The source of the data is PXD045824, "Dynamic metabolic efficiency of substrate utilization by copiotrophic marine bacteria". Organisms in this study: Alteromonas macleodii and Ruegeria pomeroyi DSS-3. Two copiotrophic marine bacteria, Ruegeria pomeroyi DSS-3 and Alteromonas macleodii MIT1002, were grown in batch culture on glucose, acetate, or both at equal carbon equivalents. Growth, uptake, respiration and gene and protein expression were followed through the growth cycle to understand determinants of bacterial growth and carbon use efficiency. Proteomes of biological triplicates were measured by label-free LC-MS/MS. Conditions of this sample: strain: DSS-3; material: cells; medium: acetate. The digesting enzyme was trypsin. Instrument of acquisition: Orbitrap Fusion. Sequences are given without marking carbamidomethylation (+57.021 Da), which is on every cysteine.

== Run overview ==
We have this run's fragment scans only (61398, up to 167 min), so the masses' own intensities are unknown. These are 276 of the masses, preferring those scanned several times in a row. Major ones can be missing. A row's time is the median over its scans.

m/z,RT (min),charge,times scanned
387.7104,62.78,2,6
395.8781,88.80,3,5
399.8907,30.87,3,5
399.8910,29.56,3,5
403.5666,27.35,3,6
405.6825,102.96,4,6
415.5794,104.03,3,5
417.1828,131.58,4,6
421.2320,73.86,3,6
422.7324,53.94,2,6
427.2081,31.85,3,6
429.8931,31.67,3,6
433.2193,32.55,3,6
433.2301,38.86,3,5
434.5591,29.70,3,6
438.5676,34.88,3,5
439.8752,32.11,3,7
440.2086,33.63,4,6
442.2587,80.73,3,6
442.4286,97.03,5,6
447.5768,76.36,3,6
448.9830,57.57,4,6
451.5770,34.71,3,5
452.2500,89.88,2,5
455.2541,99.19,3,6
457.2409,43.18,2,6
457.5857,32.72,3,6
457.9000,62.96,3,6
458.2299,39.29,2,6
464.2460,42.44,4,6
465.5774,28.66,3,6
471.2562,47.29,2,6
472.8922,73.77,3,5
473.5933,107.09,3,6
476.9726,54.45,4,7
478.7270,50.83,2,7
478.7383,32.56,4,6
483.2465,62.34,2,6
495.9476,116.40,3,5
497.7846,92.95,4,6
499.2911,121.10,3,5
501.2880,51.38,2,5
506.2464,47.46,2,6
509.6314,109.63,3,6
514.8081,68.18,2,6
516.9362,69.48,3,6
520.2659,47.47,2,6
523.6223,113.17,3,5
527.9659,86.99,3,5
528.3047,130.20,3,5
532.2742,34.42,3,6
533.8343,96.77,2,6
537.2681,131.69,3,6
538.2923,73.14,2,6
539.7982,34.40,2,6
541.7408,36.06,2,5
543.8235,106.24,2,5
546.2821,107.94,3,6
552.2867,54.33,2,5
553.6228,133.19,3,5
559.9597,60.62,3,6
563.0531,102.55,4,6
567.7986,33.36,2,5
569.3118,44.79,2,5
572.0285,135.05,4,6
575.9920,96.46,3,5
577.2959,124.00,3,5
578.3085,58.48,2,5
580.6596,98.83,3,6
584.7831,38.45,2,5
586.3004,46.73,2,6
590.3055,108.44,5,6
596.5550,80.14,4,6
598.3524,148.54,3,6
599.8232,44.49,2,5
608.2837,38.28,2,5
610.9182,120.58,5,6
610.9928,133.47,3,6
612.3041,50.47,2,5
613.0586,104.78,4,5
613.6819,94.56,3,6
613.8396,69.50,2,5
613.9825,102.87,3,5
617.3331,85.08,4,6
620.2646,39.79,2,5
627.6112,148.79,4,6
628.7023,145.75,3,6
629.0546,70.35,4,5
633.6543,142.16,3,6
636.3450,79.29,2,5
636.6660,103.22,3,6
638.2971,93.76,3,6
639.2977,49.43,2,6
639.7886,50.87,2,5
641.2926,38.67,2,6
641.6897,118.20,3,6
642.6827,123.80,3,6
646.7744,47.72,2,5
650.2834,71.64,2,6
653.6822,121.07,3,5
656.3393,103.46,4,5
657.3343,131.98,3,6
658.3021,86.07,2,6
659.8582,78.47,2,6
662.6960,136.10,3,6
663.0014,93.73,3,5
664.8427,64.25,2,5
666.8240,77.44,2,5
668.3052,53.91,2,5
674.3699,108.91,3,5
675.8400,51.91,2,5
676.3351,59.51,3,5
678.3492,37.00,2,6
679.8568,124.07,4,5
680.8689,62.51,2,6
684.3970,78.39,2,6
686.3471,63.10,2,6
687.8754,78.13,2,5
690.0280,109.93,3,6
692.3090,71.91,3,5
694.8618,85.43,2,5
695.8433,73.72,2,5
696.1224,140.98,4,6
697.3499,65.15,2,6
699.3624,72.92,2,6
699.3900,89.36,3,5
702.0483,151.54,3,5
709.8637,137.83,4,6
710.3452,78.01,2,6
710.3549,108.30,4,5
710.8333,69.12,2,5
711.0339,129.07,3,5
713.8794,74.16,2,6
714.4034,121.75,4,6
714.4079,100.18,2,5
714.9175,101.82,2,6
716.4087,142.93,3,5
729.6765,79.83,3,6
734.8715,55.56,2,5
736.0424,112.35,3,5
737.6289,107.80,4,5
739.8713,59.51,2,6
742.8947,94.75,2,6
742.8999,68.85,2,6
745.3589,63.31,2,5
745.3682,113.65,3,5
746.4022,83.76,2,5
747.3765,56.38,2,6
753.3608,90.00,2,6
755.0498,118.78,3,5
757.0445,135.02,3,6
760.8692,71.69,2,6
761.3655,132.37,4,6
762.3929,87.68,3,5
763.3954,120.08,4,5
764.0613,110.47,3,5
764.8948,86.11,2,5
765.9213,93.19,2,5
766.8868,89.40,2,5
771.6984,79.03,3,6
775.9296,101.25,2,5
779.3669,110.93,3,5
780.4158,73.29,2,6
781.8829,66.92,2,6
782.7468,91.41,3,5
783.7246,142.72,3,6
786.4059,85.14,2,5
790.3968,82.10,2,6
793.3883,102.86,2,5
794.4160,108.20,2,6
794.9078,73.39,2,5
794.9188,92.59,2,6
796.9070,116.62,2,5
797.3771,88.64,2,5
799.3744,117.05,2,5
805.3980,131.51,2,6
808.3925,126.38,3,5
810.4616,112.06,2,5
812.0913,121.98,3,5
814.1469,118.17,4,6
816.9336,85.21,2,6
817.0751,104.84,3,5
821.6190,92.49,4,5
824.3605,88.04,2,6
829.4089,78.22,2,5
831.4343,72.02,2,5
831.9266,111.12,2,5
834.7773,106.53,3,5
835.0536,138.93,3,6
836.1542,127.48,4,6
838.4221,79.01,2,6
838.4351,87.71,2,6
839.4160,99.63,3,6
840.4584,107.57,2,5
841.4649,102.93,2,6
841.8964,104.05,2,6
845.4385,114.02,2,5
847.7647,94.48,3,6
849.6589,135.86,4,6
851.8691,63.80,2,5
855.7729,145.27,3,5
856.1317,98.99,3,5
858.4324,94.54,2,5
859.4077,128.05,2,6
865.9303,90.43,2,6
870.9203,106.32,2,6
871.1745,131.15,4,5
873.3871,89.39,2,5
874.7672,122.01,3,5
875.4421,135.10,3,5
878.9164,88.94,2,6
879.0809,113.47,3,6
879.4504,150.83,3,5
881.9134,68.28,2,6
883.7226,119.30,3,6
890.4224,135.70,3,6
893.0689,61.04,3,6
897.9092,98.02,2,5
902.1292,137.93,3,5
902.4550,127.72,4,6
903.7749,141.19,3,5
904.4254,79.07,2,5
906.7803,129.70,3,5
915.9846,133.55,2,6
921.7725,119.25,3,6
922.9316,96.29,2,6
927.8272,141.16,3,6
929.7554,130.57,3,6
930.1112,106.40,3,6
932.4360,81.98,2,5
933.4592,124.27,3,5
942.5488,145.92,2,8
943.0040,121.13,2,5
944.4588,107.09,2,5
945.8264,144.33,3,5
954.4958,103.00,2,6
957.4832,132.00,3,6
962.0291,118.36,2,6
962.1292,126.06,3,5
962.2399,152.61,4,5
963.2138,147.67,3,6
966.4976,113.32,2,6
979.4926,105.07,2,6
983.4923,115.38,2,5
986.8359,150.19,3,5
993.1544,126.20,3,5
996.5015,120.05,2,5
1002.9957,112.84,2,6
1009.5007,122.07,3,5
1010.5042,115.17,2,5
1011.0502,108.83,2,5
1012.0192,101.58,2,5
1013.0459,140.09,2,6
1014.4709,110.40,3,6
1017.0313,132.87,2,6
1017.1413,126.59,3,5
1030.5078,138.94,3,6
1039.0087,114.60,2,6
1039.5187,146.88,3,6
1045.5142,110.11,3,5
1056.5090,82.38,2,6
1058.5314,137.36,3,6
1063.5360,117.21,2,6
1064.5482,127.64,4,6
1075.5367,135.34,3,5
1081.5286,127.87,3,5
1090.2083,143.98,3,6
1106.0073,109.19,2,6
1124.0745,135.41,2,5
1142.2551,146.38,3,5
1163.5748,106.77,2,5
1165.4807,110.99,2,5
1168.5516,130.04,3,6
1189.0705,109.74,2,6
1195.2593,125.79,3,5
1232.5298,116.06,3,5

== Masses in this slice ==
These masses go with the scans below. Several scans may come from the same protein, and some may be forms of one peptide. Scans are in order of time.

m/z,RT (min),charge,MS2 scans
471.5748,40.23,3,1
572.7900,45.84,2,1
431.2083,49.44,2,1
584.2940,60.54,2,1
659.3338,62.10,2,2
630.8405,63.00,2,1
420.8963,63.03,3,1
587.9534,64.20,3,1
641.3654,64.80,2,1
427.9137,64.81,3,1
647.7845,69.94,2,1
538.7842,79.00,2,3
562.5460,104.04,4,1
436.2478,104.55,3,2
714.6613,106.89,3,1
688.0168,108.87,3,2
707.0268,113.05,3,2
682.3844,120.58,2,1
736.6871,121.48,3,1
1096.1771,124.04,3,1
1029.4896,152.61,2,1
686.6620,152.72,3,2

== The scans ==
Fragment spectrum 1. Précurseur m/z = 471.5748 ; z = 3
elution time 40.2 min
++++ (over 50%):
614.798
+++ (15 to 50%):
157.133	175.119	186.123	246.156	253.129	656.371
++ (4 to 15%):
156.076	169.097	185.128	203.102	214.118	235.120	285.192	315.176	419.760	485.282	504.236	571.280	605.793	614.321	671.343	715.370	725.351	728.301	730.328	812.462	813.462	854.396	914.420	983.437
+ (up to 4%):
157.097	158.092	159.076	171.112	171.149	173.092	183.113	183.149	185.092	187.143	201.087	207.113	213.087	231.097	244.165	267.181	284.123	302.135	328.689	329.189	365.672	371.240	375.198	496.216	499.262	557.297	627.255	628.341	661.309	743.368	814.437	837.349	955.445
Identified fragments:
- y1 +R, 175.12
- y2 +A, 246.16
- y3 +E, 375.20
- y4 +E, 504.24
- y6 +PE, 730.33
- y6++, 365.67
- y8 +PS, 914.42
- y10++ +AR, 571.28
- y11++ +S, 614.80
- y12++ +I, 671.34
- b2 +AI, 185.13
- y1-NH3, 158.09
- y11-H2O++, 605.79
- a2, 157.13
- a3, 244.17
- int. PS-CO, 157.10
- int. SA, 159.08
- int. EA-CO, 173.09
- int. PS, 185.09
- int. EA, 201.09
- int. SAR, 315.18
Top hit: AISARPSPEEEAR - 99%
Source protein: tRNA dimethylallyltransferase (miaA, Q5LSV5)

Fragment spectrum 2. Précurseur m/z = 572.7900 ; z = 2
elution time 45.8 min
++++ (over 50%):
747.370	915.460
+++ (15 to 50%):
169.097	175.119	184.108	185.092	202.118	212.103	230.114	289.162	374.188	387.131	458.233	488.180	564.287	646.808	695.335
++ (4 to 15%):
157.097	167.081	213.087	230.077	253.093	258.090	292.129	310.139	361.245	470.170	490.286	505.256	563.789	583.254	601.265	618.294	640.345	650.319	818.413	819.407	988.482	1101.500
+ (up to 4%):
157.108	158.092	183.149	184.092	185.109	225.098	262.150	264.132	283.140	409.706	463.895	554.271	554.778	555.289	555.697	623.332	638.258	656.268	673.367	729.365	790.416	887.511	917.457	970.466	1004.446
Identified fragments:
- y3 +TIK, 361.25
- y4 +E, 490.29
- y5 +C, 650.32
- y6 +P, 747.37
- y6++, 374.19
- y7 +A, 818.41
- y7++, 409.71
- y8 +P, 915.46
- y8++, 458.23
- b2 +QT, 230.11
- y6-H2O, 729.37
- b2-H2O, 212.10
- b2-NH3, 213.09
- b3-NH3, 310.14
- b6-NH3, 638.26
- a2, 202.12
- int. PA, 169.10
- int. PC, 258.09
- int. PCE, 387.13
- int. PCET, 488.18
- int. PCETI, 601.27
- int. PAPCET, 656.27
Top hit: QTPAPCETIK - 90%
Source protein: UvrABC system protein A (uvrA, Q5LRB1)

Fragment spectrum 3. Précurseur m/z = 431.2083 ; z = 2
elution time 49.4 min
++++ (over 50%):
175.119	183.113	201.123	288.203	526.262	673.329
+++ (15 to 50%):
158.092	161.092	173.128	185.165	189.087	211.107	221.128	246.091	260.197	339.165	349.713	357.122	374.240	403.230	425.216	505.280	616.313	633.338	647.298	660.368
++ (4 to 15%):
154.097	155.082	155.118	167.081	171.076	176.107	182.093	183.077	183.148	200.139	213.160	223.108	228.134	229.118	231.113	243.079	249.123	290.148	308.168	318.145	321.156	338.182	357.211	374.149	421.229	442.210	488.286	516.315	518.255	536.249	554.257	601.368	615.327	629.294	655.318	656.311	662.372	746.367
Identified fragments:
- y1 +R, 175.12
- y2 +Y, 338.18
- y3 +S, 425.22
- y4 +T, 526.26
- y5 +F, 673.33
- b2 +ST, 189.09
- y1-NH3, 158.09
- y2-NH3, 321.16
- y5-H2O, 655.32
- b2-H2O, 171.08
- b3-H2O, 318.15
- a2, 161.09
Top hit: STFTSYR - 99%
Source protein: N-acetyltransferase domain-containing protein (SPO3251, Q5LNF4)

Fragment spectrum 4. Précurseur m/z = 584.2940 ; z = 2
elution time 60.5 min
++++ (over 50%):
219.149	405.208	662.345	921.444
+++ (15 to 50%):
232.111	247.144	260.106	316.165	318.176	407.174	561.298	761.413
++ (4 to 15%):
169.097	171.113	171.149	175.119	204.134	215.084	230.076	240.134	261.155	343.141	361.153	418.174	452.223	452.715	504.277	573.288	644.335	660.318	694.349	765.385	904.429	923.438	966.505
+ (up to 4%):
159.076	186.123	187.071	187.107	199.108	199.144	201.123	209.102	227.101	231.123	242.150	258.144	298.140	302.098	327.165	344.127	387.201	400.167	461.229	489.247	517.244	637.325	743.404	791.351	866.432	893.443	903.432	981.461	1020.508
Identified fragments:
- y2 +GK, 204.13
- y3 +G, 261.16
- y4 +G, 318.18
- y5 +S, 405.21
- y6 +V, 504.28
- y7 +G, 561.30
- y8 +T, 662.35
- y9 +V, 761.41
- y10 +C, 921.44
- y10++, 461.23
- y11 +V, 1020.51
- b2 +FV, 247.14
- b3 +C, 407.17
- y2-H2O, 186.12
- y2-NH3, 187.11
- y5-H2O, 387.20
- y8-H2O, 644.34
- y9-H2O, 743.40
- y10-H2O, 903.43
- y10-H2O++, 452.22
- y10-NH3++, 452.72
- a2, 219.15
- int. TG, 159.08
- int. VT, 201.12
- int. VC-CO, 232.11
- int. VTG-H2O, 240.13
- int. VTG, 258.14
- int. VC, 260.11
- int. CVT-H2O, 343.14
- int. CVT, 361.15
- int. CVTG, 418.17
Top hit: FVCVTGVSGGGK - 99%
Source protein: UvrABC system protein A (uvrA, Q5LRB1)
Likely co-fragmented peptide: ADDTAGTVFDR/2 at m/z 584.27, with y1 175.12, b2 187.07, b3 302.10, y5 637.33, y6 694.35, y7 765.39, y8 866.43, y9 981.46

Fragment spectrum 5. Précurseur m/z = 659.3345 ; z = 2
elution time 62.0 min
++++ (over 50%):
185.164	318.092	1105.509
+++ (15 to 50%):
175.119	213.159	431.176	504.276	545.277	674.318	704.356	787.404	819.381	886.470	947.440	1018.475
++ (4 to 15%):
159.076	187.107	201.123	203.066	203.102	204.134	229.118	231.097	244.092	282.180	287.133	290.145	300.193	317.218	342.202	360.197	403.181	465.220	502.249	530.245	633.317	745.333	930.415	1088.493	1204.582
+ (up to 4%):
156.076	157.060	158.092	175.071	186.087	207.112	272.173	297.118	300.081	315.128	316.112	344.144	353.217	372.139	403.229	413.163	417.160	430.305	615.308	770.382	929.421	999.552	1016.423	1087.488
Identified fragments:
- y1 +R, 175.12
- y2 +D, 290.15
- y3 +L, 403.23
- y4 +T, 504.28
- y5 +E, 633.32
- y6 +A, 704.36
- y7 +D, 819.38
- y8 +Q, 947.44
- y9 +A, 1018.48
- y10 +S, 1105.51
- y11 +V, 1204.58
- b2 +IV, 213.16
- b3 +S, 300.19
- y1-NH3, 158.09
- y5-H2O, 615.31
- y8-NH3, 930.42
- y8-H2O++, 465.22
- b3-H2O, 282.18
- b4-H2O, 353.22
- a2, 185.16
- int. SA, 159.08
- int. VS, 187.11
- int. LD-CO, 201.12
- int. ET-CO, 203.10
- int. LD, 229.12
- int. ET, 231.10
- int. QD, 244.09
- int. SAQ, 287.13
- int. AQD, 315.13
- int. DAE, 316.11
- int. DAET, 417.16
Top hit: IVSAQDAETLDR - 99%
Source protein: UDP-glucose/GDP-mannose dehydrogenase family protein (SPO0556, Q5LVY8)
Likely co-fragmented peptide: SDDLVLEGQGQR/2 at m/z 658.82, with b2 203.07, b3 318.09, y3 360.20, b4 431.18, b5 530.25, y5 545.28, y6 674.32, y7 787.40, y8 886.47, y9 999.55

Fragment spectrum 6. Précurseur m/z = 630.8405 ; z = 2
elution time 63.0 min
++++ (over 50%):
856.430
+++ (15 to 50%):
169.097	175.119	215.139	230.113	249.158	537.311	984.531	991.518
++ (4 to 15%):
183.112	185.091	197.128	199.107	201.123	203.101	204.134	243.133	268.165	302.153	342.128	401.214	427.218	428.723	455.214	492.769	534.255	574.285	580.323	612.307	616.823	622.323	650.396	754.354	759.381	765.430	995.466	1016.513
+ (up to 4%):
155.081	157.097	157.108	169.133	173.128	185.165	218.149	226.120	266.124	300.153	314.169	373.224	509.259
Identified fragments:
- y1 +R, 175.12
- y3 +PE, 401.21
- y6 +MLN, 759.38
- y7 +P, 856.43
- y7++, 428.72
- y8 +K, 984.53
- y8++, 492.77
- y1-H2O, 157.11
- a2, 249.16
- precursor-NH3++, 622.32
Top hit: YLKPMLNPER - 98%
Source protein: UvrABC system protein A (uvrA, Q5LRB1)

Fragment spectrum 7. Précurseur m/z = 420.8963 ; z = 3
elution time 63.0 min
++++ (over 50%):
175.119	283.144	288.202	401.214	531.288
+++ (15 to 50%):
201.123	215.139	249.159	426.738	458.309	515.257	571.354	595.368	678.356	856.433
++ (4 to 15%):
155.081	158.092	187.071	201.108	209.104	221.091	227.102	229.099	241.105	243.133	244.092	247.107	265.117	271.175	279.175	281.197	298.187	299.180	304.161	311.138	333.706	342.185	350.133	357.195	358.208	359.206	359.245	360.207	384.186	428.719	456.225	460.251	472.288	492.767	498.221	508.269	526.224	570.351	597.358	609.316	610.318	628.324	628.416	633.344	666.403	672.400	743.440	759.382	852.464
The same neutral mass as scan 6, at another charge and at about the same time. The peaks in common include that scan's y1, y3, y6, y7, y7++ and y8++.
Identified fragments:
- y1 +R, 175.12
- y2 +E, 304.16
- y3 +P, 401.21
- y3++, 201.11
- y4 +N, 515.26
- y6 +ML, 759.38
- y7 +P, 856.43
- y7++, 428.72
- y8++ +K, 492.77
- b5, 633.34
- y1-NH3, 158.09
- y3-NH3, 384.19
- a2, 249.16
- int. PML, 342.19
- int. KPM, 357.20
- int. PMLN, 456.23
Top hit: YLKPMLNPER - 99%
Source protein: UvrABC system protein A (uvrA, Q5LRB1)
Likely co-fragmented peptide: VATVSLPR/2 at m/z 421.76, with y4 472.29, y5 571.35, y6 672.40, y7 743.44

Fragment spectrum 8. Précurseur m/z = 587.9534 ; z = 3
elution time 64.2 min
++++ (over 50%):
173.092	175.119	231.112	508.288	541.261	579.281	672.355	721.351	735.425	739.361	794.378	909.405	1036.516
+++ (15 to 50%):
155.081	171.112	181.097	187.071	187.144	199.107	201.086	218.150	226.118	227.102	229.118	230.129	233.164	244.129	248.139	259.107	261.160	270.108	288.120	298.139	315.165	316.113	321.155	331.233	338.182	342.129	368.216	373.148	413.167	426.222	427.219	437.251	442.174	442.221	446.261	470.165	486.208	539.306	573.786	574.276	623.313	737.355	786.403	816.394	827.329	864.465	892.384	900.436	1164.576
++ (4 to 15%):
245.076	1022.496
Identified fragments:
- y1 +R, 175.12
- y2 +Y, 338.18
- y3 +V, 437.25
- y4 +A, 508.29
- y5 +D, 623.31
- y6 +N, 737.36
- y7 +G, 794.38
- y8 +D, 909.41
- y9 +I, 1022.50
- b2 +KD, 244.13
- b5 +PEA, 541.26
- b7 +PT, 739.36
- y2-NH3, 321.16
- y8-NH3, 892.38
- b2-H2O, 226.12
- b2-NH3, 227.10
- b7-H2O, 721.35
- int. PEA, 298.14
- int. DPE, 342.13
- int. DPEA, 413.17
- int. PTID, 427.22
Top hit: KDPEAPTIDGNDAVYR as its M+1 isotope - 99%
Source protein: N-acetyltransferase domain-containing protein (SPO3251, Q5LNF4)

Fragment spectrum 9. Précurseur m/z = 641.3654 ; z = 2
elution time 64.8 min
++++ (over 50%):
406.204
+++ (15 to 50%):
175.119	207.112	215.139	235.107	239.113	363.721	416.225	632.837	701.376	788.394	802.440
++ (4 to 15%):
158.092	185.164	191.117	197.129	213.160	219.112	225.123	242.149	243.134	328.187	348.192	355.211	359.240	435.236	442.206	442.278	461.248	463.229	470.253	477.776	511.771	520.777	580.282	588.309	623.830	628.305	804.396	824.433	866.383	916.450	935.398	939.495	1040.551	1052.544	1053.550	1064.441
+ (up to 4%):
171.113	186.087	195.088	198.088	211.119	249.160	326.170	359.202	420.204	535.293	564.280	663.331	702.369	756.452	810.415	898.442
Identified fragments:
- y1 +R, 175.12
- y4 +PIG, 442.28
- y6++ +QR, 363.72
- y8++ +ID, 477.78
- y9++ +D, 535.29
- b2 +VI, 213.16
- b3 +D, 328.19
- y1-NH3, 158.09
- y6-NH3++, 355.21
- y7-NH3, 824.43
- y9-NH3, 1052.54
- a2, 185.16
- y9-NH3 isotope, 1053.55
Top hit: VIDIDQRPIGR - 95%
Source protein: UvrABC system protein A (uvrA, Q5LRB1)

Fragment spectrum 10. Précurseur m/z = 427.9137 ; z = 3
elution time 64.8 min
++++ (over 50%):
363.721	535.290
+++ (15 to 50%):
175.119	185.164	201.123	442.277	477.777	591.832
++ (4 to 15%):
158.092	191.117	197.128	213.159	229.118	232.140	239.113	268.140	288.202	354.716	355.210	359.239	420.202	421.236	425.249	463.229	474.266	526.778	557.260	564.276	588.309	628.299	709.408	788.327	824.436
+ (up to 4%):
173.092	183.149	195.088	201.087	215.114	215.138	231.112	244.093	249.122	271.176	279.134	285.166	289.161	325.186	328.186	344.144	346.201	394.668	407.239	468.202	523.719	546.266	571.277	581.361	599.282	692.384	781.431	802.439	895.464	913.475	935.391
The same neutral mass as scan 9, in a different charge state and at about the same time. Recurring here: that scan's b2, b3, y1, y4, y6++, y8++ and y9++.
Identified fragments:
- y1 +R, 175.12
- y2 +G, 232.14
- y4 +PI, 442.28
- y6++ +QR, 363.72
- y7++ +D, 421.24
- y8++ +I, 477.78
- y9++ +D, 535.29
- y10++ +I, 591.83
- b2 +VI, 213.16
- b3 +D, 328.19
- y1-NH3, 158.09
- y2-NH3, 215.11
- y4-NH3, 425.25
- y6-NH3, 709.41
- y6-NH3++, 355.21
- y7-NH3, 824.44
- y9-NH3++, 526.78
- a2, 185.16
- int. ID-CO, 201.12
- int. ID, 229.12
- int. DQ, 244.09
- int. QR, 285.17
- int. DID, 344.14
Top hit: VIDIDQRPIGR - 99%
Source protein: UvrABC system protein A (uvrA, Q5LRB1)
Likely co-fragmented peptide: EITHTINDALR/3 at m/z 428.23, with y2 288.20, y3 359.24, y4 474.27, y5 588.31, y7 802.44

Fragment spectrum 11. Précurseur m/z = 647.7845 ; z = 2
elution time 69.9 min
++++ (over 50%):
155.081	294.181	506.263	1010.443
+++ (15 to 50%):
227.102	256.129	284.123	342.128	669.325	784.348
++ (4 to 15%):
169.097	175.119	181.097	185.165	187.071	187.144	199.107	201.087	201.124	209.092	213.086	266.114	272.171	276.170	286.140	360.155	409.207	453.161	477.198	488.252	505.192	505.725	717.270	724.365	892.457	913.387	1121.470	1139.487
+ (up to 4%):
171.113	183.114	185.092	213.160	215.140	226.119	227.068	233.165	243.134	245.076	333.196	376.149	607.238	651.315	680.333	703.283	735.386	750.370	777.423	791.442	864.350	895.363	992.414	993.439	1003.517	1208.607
Identified fragments:
- y2 +FK, 294.18
- y3 +D, 409.21
- y4 +P, 506.26
- y5 +Y, 669.33
- y6 +D, 784.35
- y7 +E, 913.39
- y8 +P, 1010.44
- y8++, 505.73
- y9 +E, 1139.49
- b2 +GP, 155.08
- b3 +E, 284.12
- y2-H2O, 276.17
- y4-H2O, 488.25
- y5-H2O, 651.32
- y9-H2O, 1121.47
- b3-H2O, 266.11
- b6-H2O, 607.24
- a3, 256.13
- int. PD-CO, 185.09
- int. PE-CO, 199.11
- int. PE-H2O, 209.09
- int. PD, 213.09
- int. ED-H2O, 227.07
- int. PE, 227.10
- int. ED, 245.08
- int. PED, 342.13
- int. PDF, 360.16
- int. DYP, 376.15
- int. PEDY, 505.19
- int. PEDYPD, 717.27
Top hit: GPEPEDYPDFK as its M+1 isotope - 99%
Source protein: N-acetyltransferase domain-containing protein (SPO3251, Q5LNF4)

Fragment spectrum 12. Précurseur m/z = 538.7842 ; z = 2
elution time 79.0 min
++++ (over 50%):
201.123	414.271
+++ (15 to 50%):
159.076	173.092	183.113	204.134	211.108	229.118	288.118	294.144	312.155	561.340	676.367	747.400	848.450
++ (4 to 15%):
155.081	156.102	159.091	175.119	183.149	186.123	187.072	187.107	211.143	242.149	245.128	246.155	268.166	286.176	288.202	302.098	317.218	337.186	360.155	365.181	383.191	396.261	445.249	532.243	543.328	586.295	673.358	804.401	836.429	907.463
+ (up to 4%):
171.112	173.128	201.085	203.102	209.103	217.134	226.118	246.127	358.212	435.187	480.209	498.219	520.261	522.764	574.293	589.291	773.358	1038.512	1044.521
Identified fragments:
- y2 +GK, 204.13
- y3 +L, 317.22
- y4 +P, 414.27
- y5 +F, 561.34
- y6 +D, 676.37
- y7 +A, 747.40
- y8 +T, 848.45
- b2 +EV, 229.12
- y2-H2O, 186.12
- y2-NH3, 187.11
- y4-H2O, 396.26
- b2-H2O, 211.11
- b3-H2O, 312.16
- b4-H2O, 383.19
- b5-H2O, 498.22
- a2, 201.12
- int. TA-H2O, 155.08
- int. AD-CO, 159.08
- int. LG, 171.11
- int. TA, 173.09
- int. PL-CO, 183.15
- int. AD, 187.07
- int. PL, 211.14
- int. FP-CO, 217.13
- int. FP, 245.13
- int. PLG, 268.17
- int. TAD, 288.12
- int. FPL, 358.21
- int. DFP, 360.16
- int. TADF, 435.19
Top hit: EVTADFPLGK - 99%
Source protein: UvrABC system protein A (uvrA, Q5LRB1)

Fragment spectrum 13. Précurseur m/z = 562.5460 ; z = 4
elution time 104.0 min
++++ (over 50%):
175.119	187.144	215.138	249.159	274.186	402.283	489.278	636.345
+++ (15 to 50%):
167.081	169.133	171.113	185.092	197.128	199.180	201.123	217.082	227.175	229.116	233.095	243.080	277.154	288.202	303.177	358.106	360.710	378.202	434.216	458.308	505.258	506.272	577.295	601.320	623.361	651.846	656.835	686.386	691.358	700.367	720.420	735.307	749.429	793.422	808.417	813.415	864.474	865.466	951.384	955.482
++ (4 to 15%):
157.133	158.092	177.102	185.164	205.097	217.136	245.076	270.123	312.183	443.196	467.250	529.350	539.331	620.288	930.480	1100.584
Identified fragments:
- y3 +VRK, 402.28
- y6 +FED, 793.42
- y7 +H, 930.48
- y9 +GL, 1100.58
- y10++ +T, 601.32
- y11++ +T, 651.85
- y12++ +P, 700.37
- y12+++, 467.25
- b2 +TL, 215.14
- b3 +Y, 378.20
- y12-H2O++, 691.36
- b2-H2O, 197.13
- a2, 187.14
Top hit: TLYILDEPTTGLHFEDVRK - 99%
Source protein: UvrABC system protein A (uvrA, Q5LRB1)
Likely co-fragmented peptide: LIAMGFVSEDDAMGAR/3 at m/z 561.60, with y1 175.12, b2 227.18, y3 303.18, y4 434.22, y5 505.26, y7 735.31, y9 951.38

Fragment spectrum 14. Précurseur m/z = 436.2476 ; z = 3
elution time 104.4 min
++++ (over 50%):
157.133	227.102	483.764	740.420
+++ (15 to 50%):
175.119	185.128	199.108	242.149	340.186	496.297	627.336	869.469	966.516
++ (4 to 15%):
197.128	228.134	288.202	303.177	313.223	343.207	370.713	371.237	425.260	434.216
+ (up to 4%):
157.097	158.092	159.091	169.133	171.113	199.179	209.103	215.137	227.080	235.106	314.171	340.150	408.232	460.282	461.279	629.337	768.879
Identified fragments:
- y1 +R, 175.12
- y2 +L, 288.20
- y3 +H, 425.26
- y4 +A, 496.30
- y5 +M, 627.34
- y5++, 314.17
- y6 +L, 740.42
- y6++, 370.71
- y7 +E, 869.47
- y8 +P, 966.52
- y8++, 483.76
- b2 +AI, 185.13
- b3 +G, 242.15
- y1-NH3, 158.09
- y3-NH3, 408.23
- a2, 157.13
- int. GV, 157.10
- int. VP-CO, 169.13
- int. IG, 171.11
- int. VP, 197.13
- int. PE-CO, 199.11
- int. AH, 209.10
- int. PE, 227.10
- int. PEL, 340.19
Top hit: AIGVPELMAHLR - 99%
Source protein: tRNA dimethylallyltransferase (miaA, Q5LSV5)

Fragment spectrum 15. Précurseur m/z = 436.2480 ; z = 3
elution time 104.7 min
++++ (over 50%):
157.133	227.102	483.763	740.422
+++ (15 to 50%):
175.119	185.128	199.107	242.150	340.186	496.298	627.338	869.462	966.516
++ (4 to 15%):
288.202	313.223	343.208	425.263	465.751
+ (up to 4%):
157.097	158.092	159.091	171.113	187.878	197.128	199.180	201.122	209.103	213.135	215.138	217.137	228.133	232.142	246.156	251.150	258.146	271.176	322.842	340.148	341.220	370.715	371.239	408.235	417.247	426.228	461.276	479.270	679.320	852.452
The same precursor as scan 14 and at about the same time. The peaks in common include that scan's y3, y4, y5, y6, y6++, y7, y8 and y8++.
Identified fragments:
- y1 +R, 175.12
- y2 +L, 288.20
- y3 +H, 425.26
- y3++, 213.14
- y4 +A, 496.30
- y5 +M, 627.34
- y6 +L, 740.42
- y6++, 370.72
- y7 +E, 869.46
- y8 +P, 966.52
- y8++, 483.76
- b2 +AI, 185.13
- b3 +G, 242.15
- b4 +V, 341.22
- y1-NH3, 158.09
- y2-NH3, 271.18
- y3-NH3, 408.24
- y4-NH3, 479.27
- y7-H2O++, 426.23
- a2, 157.13
- a4, 313.22
- int. GV, 157.10
- int. IG, 171.11
- int. VP, 197.13
- int. PE-CO, 199.11
- int. AH, 209.10
- int. PE, 227.10
- int. HL, 251.15
- int. PEL, 340.19
- int. PELMAH, 679.32
Top hit: AIGVPELMAHLR - 99%
Source protein: tRNA dimethylallyltransferase (miaA, Q5LSV5)

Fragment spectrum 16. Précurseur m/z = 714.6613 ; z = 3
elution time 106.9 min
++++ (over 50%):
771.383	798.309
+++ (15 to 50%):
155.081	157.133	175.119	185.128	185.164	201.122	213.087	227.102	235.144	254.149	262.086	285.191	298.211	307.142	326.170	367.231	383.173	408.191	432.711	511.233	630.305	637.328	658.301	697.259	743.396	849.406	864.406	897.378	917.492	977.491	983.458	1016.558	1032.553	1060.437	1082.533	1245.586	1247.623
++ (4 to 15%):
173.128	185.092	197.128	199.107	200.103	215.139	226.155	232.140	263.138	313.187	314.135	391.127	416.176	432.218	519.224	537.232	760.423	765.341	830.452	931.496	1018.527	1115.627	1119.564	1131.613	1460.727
Identified fragments:
- y2 +CK, 307.14
- y3 +T, 408.19
- y4 +E, 537.23
- y5 +C, 697.26
- y6 +T, 798.31
- y7 +V, 897.38
- y8 +Y, 1060.44
- b4, 511.23
- b5 +F, 658.30
- b6 +L, 771.38
- b8 +PD, 983.46
- b9 +V, 1082.53
- b10 +Y, 1245.59
- y4-H2O, 519.22
- a2, 215.14
- a5, 630.31
- int. LPD, 326.17
- int. TCE, 391.13
- int. MHF, 416.18
Top hit: IEMHFLPDVYVTCETCK - 99%
Source protein: UvrABC system protein A (uvrA, Q5LRB1)
Likely co-fragmented peptide: HGHVNYGVIPGVIYTTPEVANVGATEESLKAEGR/5 at m/z 713.77, with y1 175.12, y2 232.14, y4 432.22, y7 760.42, b7 765.34, b8 864.41, b9 977.49, y10 1119.56, y12 1247.62, y14 1460.73

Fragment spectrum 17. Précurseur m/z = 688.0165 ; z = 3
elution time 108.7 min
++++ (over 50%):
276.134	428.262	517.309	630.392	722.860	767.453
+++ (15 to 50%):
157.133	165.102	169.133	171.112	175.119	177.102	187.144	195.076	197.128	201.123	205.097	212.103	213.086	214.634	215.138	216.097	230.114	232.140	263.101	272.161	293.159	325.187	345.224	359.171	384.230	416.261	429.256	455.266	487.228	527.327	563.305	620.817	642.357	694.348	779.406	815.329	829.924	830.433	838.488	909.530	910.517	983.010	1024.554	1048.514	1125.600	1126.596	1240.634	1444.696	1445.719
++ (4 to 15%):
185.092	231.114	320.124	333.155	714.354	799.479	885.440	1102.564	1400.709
Identified fragments:
- y1 +R, 175.12
- y2 +G, 232.14
- y3 +L, 345.22
- y4 +A, 416.26
- y5 +T, 517.31
- y6 +I, 630.39
- y7 +H, 767.45
- y7++, 384.23
- y8 +A, 838.49
- y9 +A, 909.53
- y9++, 455.27
- y10 +D, 1024.55
- y11 +T, 1125.60
- y11++, 563.31
- y12 +D, 1240.63
- y12++, 620.82
- y13++ +F, 694.35
- y14++ +G, 722.86
- y15++ +L, 779.41
- y16++ +T, 829.92
- b3 +AGF, 276.13
- y14-NH3++, 714.35
- y17-NH3++, 885.44
- b5-H2O, 487.23
- int. LG, 171.11
- int. GF-CO, 177.10
- int. TL-CO, 187.14
- int. TL-H2O, 197.13
- int. GF, 205.10
- int. QT-H2O, 212.10
- int. TL, 215.14
- int. QT, 230.11
- int. FD, 263.10
- int. TLG, 272.16
- int. GFD, 320.12
- int. GFQ, 333.16
- y16++ isotope, 830.43
- y11 isotope, 1126.60
Top hit: AGFQTLGFDTDAAHITALGR - 99%
Source protein: UDP-glucose/GDP-mannose dehydrogenase family protein (SPO0556, Q5LVY8)

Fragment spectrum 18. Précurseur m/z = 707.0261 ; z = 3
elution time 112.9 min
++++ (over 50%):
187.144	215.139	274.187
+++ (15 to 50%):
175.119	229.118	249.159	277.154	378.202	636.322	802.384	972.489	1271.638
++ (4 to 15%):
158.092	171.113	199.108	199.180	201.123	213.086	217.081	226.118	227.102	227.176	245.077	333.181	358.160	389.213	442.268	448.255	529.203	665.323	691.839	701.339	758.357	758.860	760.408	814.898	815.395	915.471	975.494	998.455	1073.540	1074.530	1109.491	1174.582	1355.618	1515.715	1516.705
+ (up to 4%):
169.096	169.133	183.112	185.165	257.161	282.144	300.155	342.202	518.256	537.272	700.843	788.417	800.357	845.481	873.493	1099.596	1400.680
Relative to scan 13, this peptide measures about 128.10 Da lighter. Recurring here: scan 13's b2 and b3. Moved by the same mass, divided by the ion's charge: that scan's y3 to 274.19 (y2 here), y6 to 665.32 (y5 here), y7 to 802.38 (y6 here), y9 to 972.49 (y8 here), y10++ to 537.27 (y9++ here).
Identified fragments:
- y1 +R, 175.12
- y2 +V, 274.19
- y3 +D, 389.21
- y4 +E, 518.26
- y5 +F, 665.32
- y6 +H, 802.38
- y7 +L, 915.47
- y8 +G, 972.49
- y9 +T, 1073.54
- y9++, 537.27
- y10 +T, 1174.58
- y11 +P, 1271.64
- y11++, 636.32
- y12 +E, 1400.68
- y12++, 700.84
- y13 +D, 1515.72
- y13++, 758.36
- y14++ +L, 814.90
- b2 +TL, 215.14
- b3 +Y, 378.20
- y1-NH3, 158.09
- y2-NH3, 257.16
- y12-H2O++, 691.84
- a2, 187.14
- int. GL, 171.11
- int. PT, 199.11
- int. IL-CO, 199.18
- int. LD-CO, 201.12
- int. DE-CO, 217.08
- int. EP, 227.10
- int. IL, 227.18
- int. LD, 229.12
- int. DE, 245.08
- int. LY-CO, 249.16
- int. LY, 277.15
- int. PTT-H2O, 282.14
- int. PTT, 300.16
- int. ILD, 342.20
- int. LDE, 358.16
- int. HFED, 529.20
- y13++ isotope, 758.86
- y14++ isotope, 815.40
Top hit: TLYILDEPTTGLHFEDVR - 99%
Source protein: UvrABC system protein A (uvrA, Q5LRB1)

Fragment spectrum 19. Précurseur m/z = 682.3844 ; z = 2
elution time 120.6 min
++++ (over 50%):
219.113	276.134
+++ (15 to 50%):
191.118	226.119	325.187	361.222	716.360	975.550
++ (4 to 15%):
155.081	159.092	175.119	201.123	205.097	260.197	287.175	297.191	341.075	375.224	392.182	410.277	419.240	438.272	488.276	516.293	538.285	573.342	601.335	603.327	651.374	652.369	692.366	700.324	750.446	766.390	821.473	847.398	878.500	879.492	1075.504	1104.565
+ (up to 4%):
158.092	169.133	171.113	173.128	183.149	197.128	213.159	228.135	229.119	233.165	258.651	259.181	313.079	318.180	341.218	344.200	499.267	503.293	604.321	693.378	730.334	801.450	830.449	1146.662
Identified fragments:
- y2 +IK, 260.20
- y3 +D, 375.22
- y4 +Y, 538.29
- y5 +L, 651.37
- y6 +V, 750.45
- y7 +A, 821.47
- y8 +G, 878.50
- y9 +P, 975.55
- y9++, 488.28
- y11++ +GL, 573.34
- b2 +AF, 219.11
- b3 +G, 276.13
- b11, 1104.57
- a2, 191.12
- int. PG, 155.08
- int. GL, 171.11
- int. DI-CO, 201.12
- int. FG, 205.10
- int. VL, 213.16
- int. PGA, 226.12
- int. GAV, 228.14
- int. DI, 229.12
- int. FGL, 318.18
- int. GLPG, 325.19
- int. GAVL, 341.22
- int. LYD, 392.18
- int. PGAVL, 438.27
- int. PGAVLY, 601.34
Top hit: AFGLPGAVLYDIK - 99%
Source protein: UDP-glucose/GDP-mannose dehydrogenase family protein (SPO0556, Q5LVY8)

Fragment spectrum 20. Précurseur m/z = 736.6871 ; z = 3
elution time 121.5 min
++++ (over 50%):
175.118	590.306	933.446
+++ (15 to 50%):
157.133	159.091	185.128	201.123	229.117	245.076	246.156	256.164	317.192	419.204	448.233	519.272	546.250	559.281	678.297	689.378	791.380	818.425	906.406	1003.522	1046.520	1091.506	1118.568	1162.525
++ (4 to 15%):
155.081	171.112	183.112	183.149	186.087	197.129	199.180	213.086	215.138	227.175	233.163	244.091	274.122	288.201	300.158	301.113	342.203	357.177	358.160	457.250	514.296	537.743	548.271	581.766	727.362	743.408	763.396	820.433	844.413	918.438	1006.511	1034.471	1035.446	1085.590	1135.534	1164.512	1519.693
Identified fragments:
- y1 +R, 175.12
- y2 +A, 246.16
- y3 +A, 317.19
- y4 +M, 448.23
- y5 +A, 519.27
- y6 +A, 590.31
- y7 +V, 689.38
- y8 +E, 818.43
- y9 +D, 933.45
- y10 +L, 1046.52
- y11++ +A, 559.28
- b3 +RFD, 419.20
- b5 +QM, 678.30
- b6 +L, 791.38
- b7 +D, 906.41
- b8 +Q, 1034.47
- b9 +G, 1091.51
- b9++, 546.25
- b10 +A, 1162.53
- b10++, 581.77
- b13 +LDE, 1519.69
- b9-NH3++, 537.74
- a6, 763.40
- int. AL-CO, 157.13
- int. VA, 171.11
- int. AL, 185.13
- int. QG, 186.09
- int. LD-CO, 201.12
- int. LD, 229.12
- int. DQ, 244.09
- int. DE, 245.08
- int. AAM, 274.12
- int. ALD, 300.16
- int. DQG, 301.11
- int. LDQ, 357.18
- int. LDE, 358.16
Top hit: RFDQMLDQGALDEVAAMAAR - 99%
Source protein: tRNA dimethylallyltransferase (miaA, Q5LSV5)

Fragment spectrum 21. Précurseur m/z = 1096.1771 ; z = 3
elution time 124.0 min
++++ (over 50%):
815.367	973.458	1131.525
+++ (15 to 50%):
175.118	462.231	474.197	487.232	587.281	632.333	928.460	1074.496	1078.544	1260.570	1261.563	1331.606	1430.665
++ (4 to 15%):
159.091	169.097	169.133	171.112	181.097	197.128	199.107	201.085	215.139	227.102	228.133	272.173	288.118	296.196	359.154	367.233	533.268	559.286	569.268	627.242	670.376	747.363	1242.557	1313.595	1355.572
Identified fragments:
- y1 +R, 175.12
- y4 +ASE, 462.23
- y5 +A, 533.27
- y6 +V, 632.33
- y7 +D, 747.36
- y9 +PE, 973.46
- y9++, 487.23
- y10 +T, 1074.50
- y11 +G, 1131.53
- y12 +E, 1260.57
- y13 +A, 1331.61
- y14 +V, 1430.67
- b3 +TAD, 288.12
- b4 +W, 474.20
- b5 +I, 587.28
- y12-H2O, 1242.56
- y13-H2O, 1313.60
- b5-H2O, 569.27
- a5, 559.29
- int. IG, 171.11
- int. TP-H2O, 181.10
- int. TP, 199.11
- int. AE, 201.09
- int. PE, 227.10
- int. AEGT, 359.15
- imm. W, 159.09
- y12 isotope, 1261.56
Top hit: TADWIIDIGPEGGDGGGMIVAEGTPEDVAASER as its M+1 isotope - 90%
Source protein: UvrABC system protein A (uvrA, Q5LRB1)

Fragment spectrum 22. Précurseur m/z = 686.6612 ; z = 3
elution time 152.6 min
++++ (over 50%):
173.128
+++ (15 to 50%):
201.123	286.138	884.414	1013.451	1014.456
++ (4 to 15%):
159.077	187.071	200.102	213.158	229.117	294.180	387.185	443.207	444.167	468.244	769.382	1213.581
Identified fragments:
- y2 +FK, 294.18
- y6, 769.38
- y7 +D, 884.41
- y8 +E, 1013.45
- y10 +TV, 1213.58
- b2 +SI, 201.12
- b4 +AD, 387.19
- b5-H2O, 468.24
- a2, 173.13
- int. AD-CO, 159.08
- int. AD, 187.07
- int. AQ, 200.10
- int. VL, 213.16
- int. LD, 229.12
- int. ADV, 286.14
- int. EDAQ, 444.17
- y8 isotope, 1014.46
Top hit: SIADVLDMTVEDAQEFFK - 90%
Source protein: UvrABC system protein A (uvrA, Q5LRB1)

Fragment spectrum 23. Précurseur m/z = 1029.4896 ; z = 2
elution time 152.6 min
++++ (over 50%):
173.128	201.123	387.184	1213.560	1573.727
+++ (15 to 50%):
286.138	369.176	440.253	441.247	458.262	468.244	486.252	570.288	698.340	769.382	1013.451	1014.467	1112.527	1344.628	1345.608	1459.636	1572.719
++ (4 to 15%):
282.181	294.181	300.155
The same neutral mass as scan 22, in a different charge state and at about the same time. The peaks in common include that scan's b2, b4, y2, y6, y8 and y10.
Identified fragments:
- y2 +FK, 294.18
- y3 +F, 441.25
- y4 +E, 570.29
- y5 +Q, 698.34
- y6 +A, 769.38
- y8 +ED, 1013.45
- y9 +V, 1112.53
- y10 +T, 1213.56
- y12 +DM, 1459.64
- y13 +L, 1572.72
- b2 +SI, 201.12
- b4 +AD, 387.18
- b5 +V, 486.25
- b4-H2O, 369.18
- b5-H2O, 468.24
- a2, 173.13
- a5, 458.26
- int. ADV, 286.14
- int. IAD, 300.16
Top hit: SIADVLDMTVEDAQEFFK - 99%
Source protein: UvrABC system protein A (uvrA, Q5LRB1)

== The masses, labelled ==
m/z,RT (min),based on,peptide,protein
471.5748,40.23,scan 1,AISARPSPEEEAR,miaA
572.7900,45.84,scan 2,QTPAPCETIK,uvrA
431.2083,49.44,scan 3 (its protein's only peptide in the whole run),STFTSYR,N-acetyltransferase domain-containing protein (Q5LNF4) (rests on one peptide)
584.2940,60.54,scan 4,FVCVTGVSGGGK,uvrA
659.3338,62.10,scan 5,IVSAQDAETLDR,UDP-glucose/GDP-mannose dehydrogenase family protein (Q5LVY8)
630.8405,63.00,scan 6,YLKPMLNPER,uvrA
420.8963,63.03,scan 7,YLKPMLNPER,uvrA
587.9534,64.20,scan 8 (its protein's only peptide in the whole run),KDPEAPTIDGNDAVYR as its M+1 isotope,N-acetyltransferase domain-containing protein (Q5LNF4) (rests on one peptide)
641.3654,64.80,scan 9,VIDIDQRPIGR,uvrA
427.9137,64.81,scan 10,VIDIDQRPIGR,uvrA
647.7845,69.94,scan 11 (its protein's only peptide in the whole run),GPEPEDYPDFK as its M+1 isotope,N-acetyltransferase domain-containing protein (Q5LNF4) (rests on one peptide)
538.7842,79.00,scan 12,EVTADFPLGK,uvrA
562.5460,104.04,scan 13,TLYILDEPTTGLHFEDVRK,uvrA
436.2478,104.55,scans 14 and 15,AIGVPELMAHLR,miaA
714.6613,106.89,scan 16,IEMHFLPDVYVTCETCK,uvrA
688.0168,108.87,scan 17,AGFQTLGFDTDAAHITALGR,UDP-glucose/GDP-mannose dehydrogenase family protein (Q5LVY8)
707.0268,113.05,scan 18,TLYILDEPTTGLHFEDVR,uvrA
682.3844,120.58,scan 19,AFGLPGAVLYDIK,UDP-glucose/GDP-mannose dehydrogenase family protein (Q5LVY8)
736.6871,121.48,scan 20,RFDQMLDQGALDEVAAMAAR,miaA
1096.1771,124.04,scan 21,TADWIIDIGPEGGDGGGMIVAEGTPEDVAASER as its M+1 isotope,uvrA
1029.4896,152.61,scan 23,SIADVLDMTVEDAQEFFK,uvrA
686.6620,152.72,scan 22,SIADVLDMTVEDAQEFFK,uvrA

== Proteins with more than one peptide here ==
- Scans 1, 14, 15 and 20: 3 peptides of tRNA dimethylallyltransferase (miaA, Q5LSV5). These scans cover residues 55-67, 210-229 and 239-250 of its 291 residues.
- Scans 2, 4, 6, 7, 9, 10, 12, 13, 16, 18, 21, 22 and 23: 10 peptides of UvrABC system protein A (uvrA, Q5LRB1). These scans cover residues 649-670, 691-700, 708-718, 774-790, 807-824, 875-893, 920-952 and 958-967 of its 971 residues.
- Scans 3, 8 and 11: 3 peptides of N-acetyltransferase domain-containing protein (SPO3251, Q5LNF4). These scans cover residues 17-34 and 149-164 of its 200 residues.
- Scans 5, 17 and 19: 3 peptides of UDP-glucose/GDP-mannose dehydrogenase family protein (SPO0556, Q5LVY8). These scans cover residues 39-58, 182-193 and 412-424 of its 436 residues.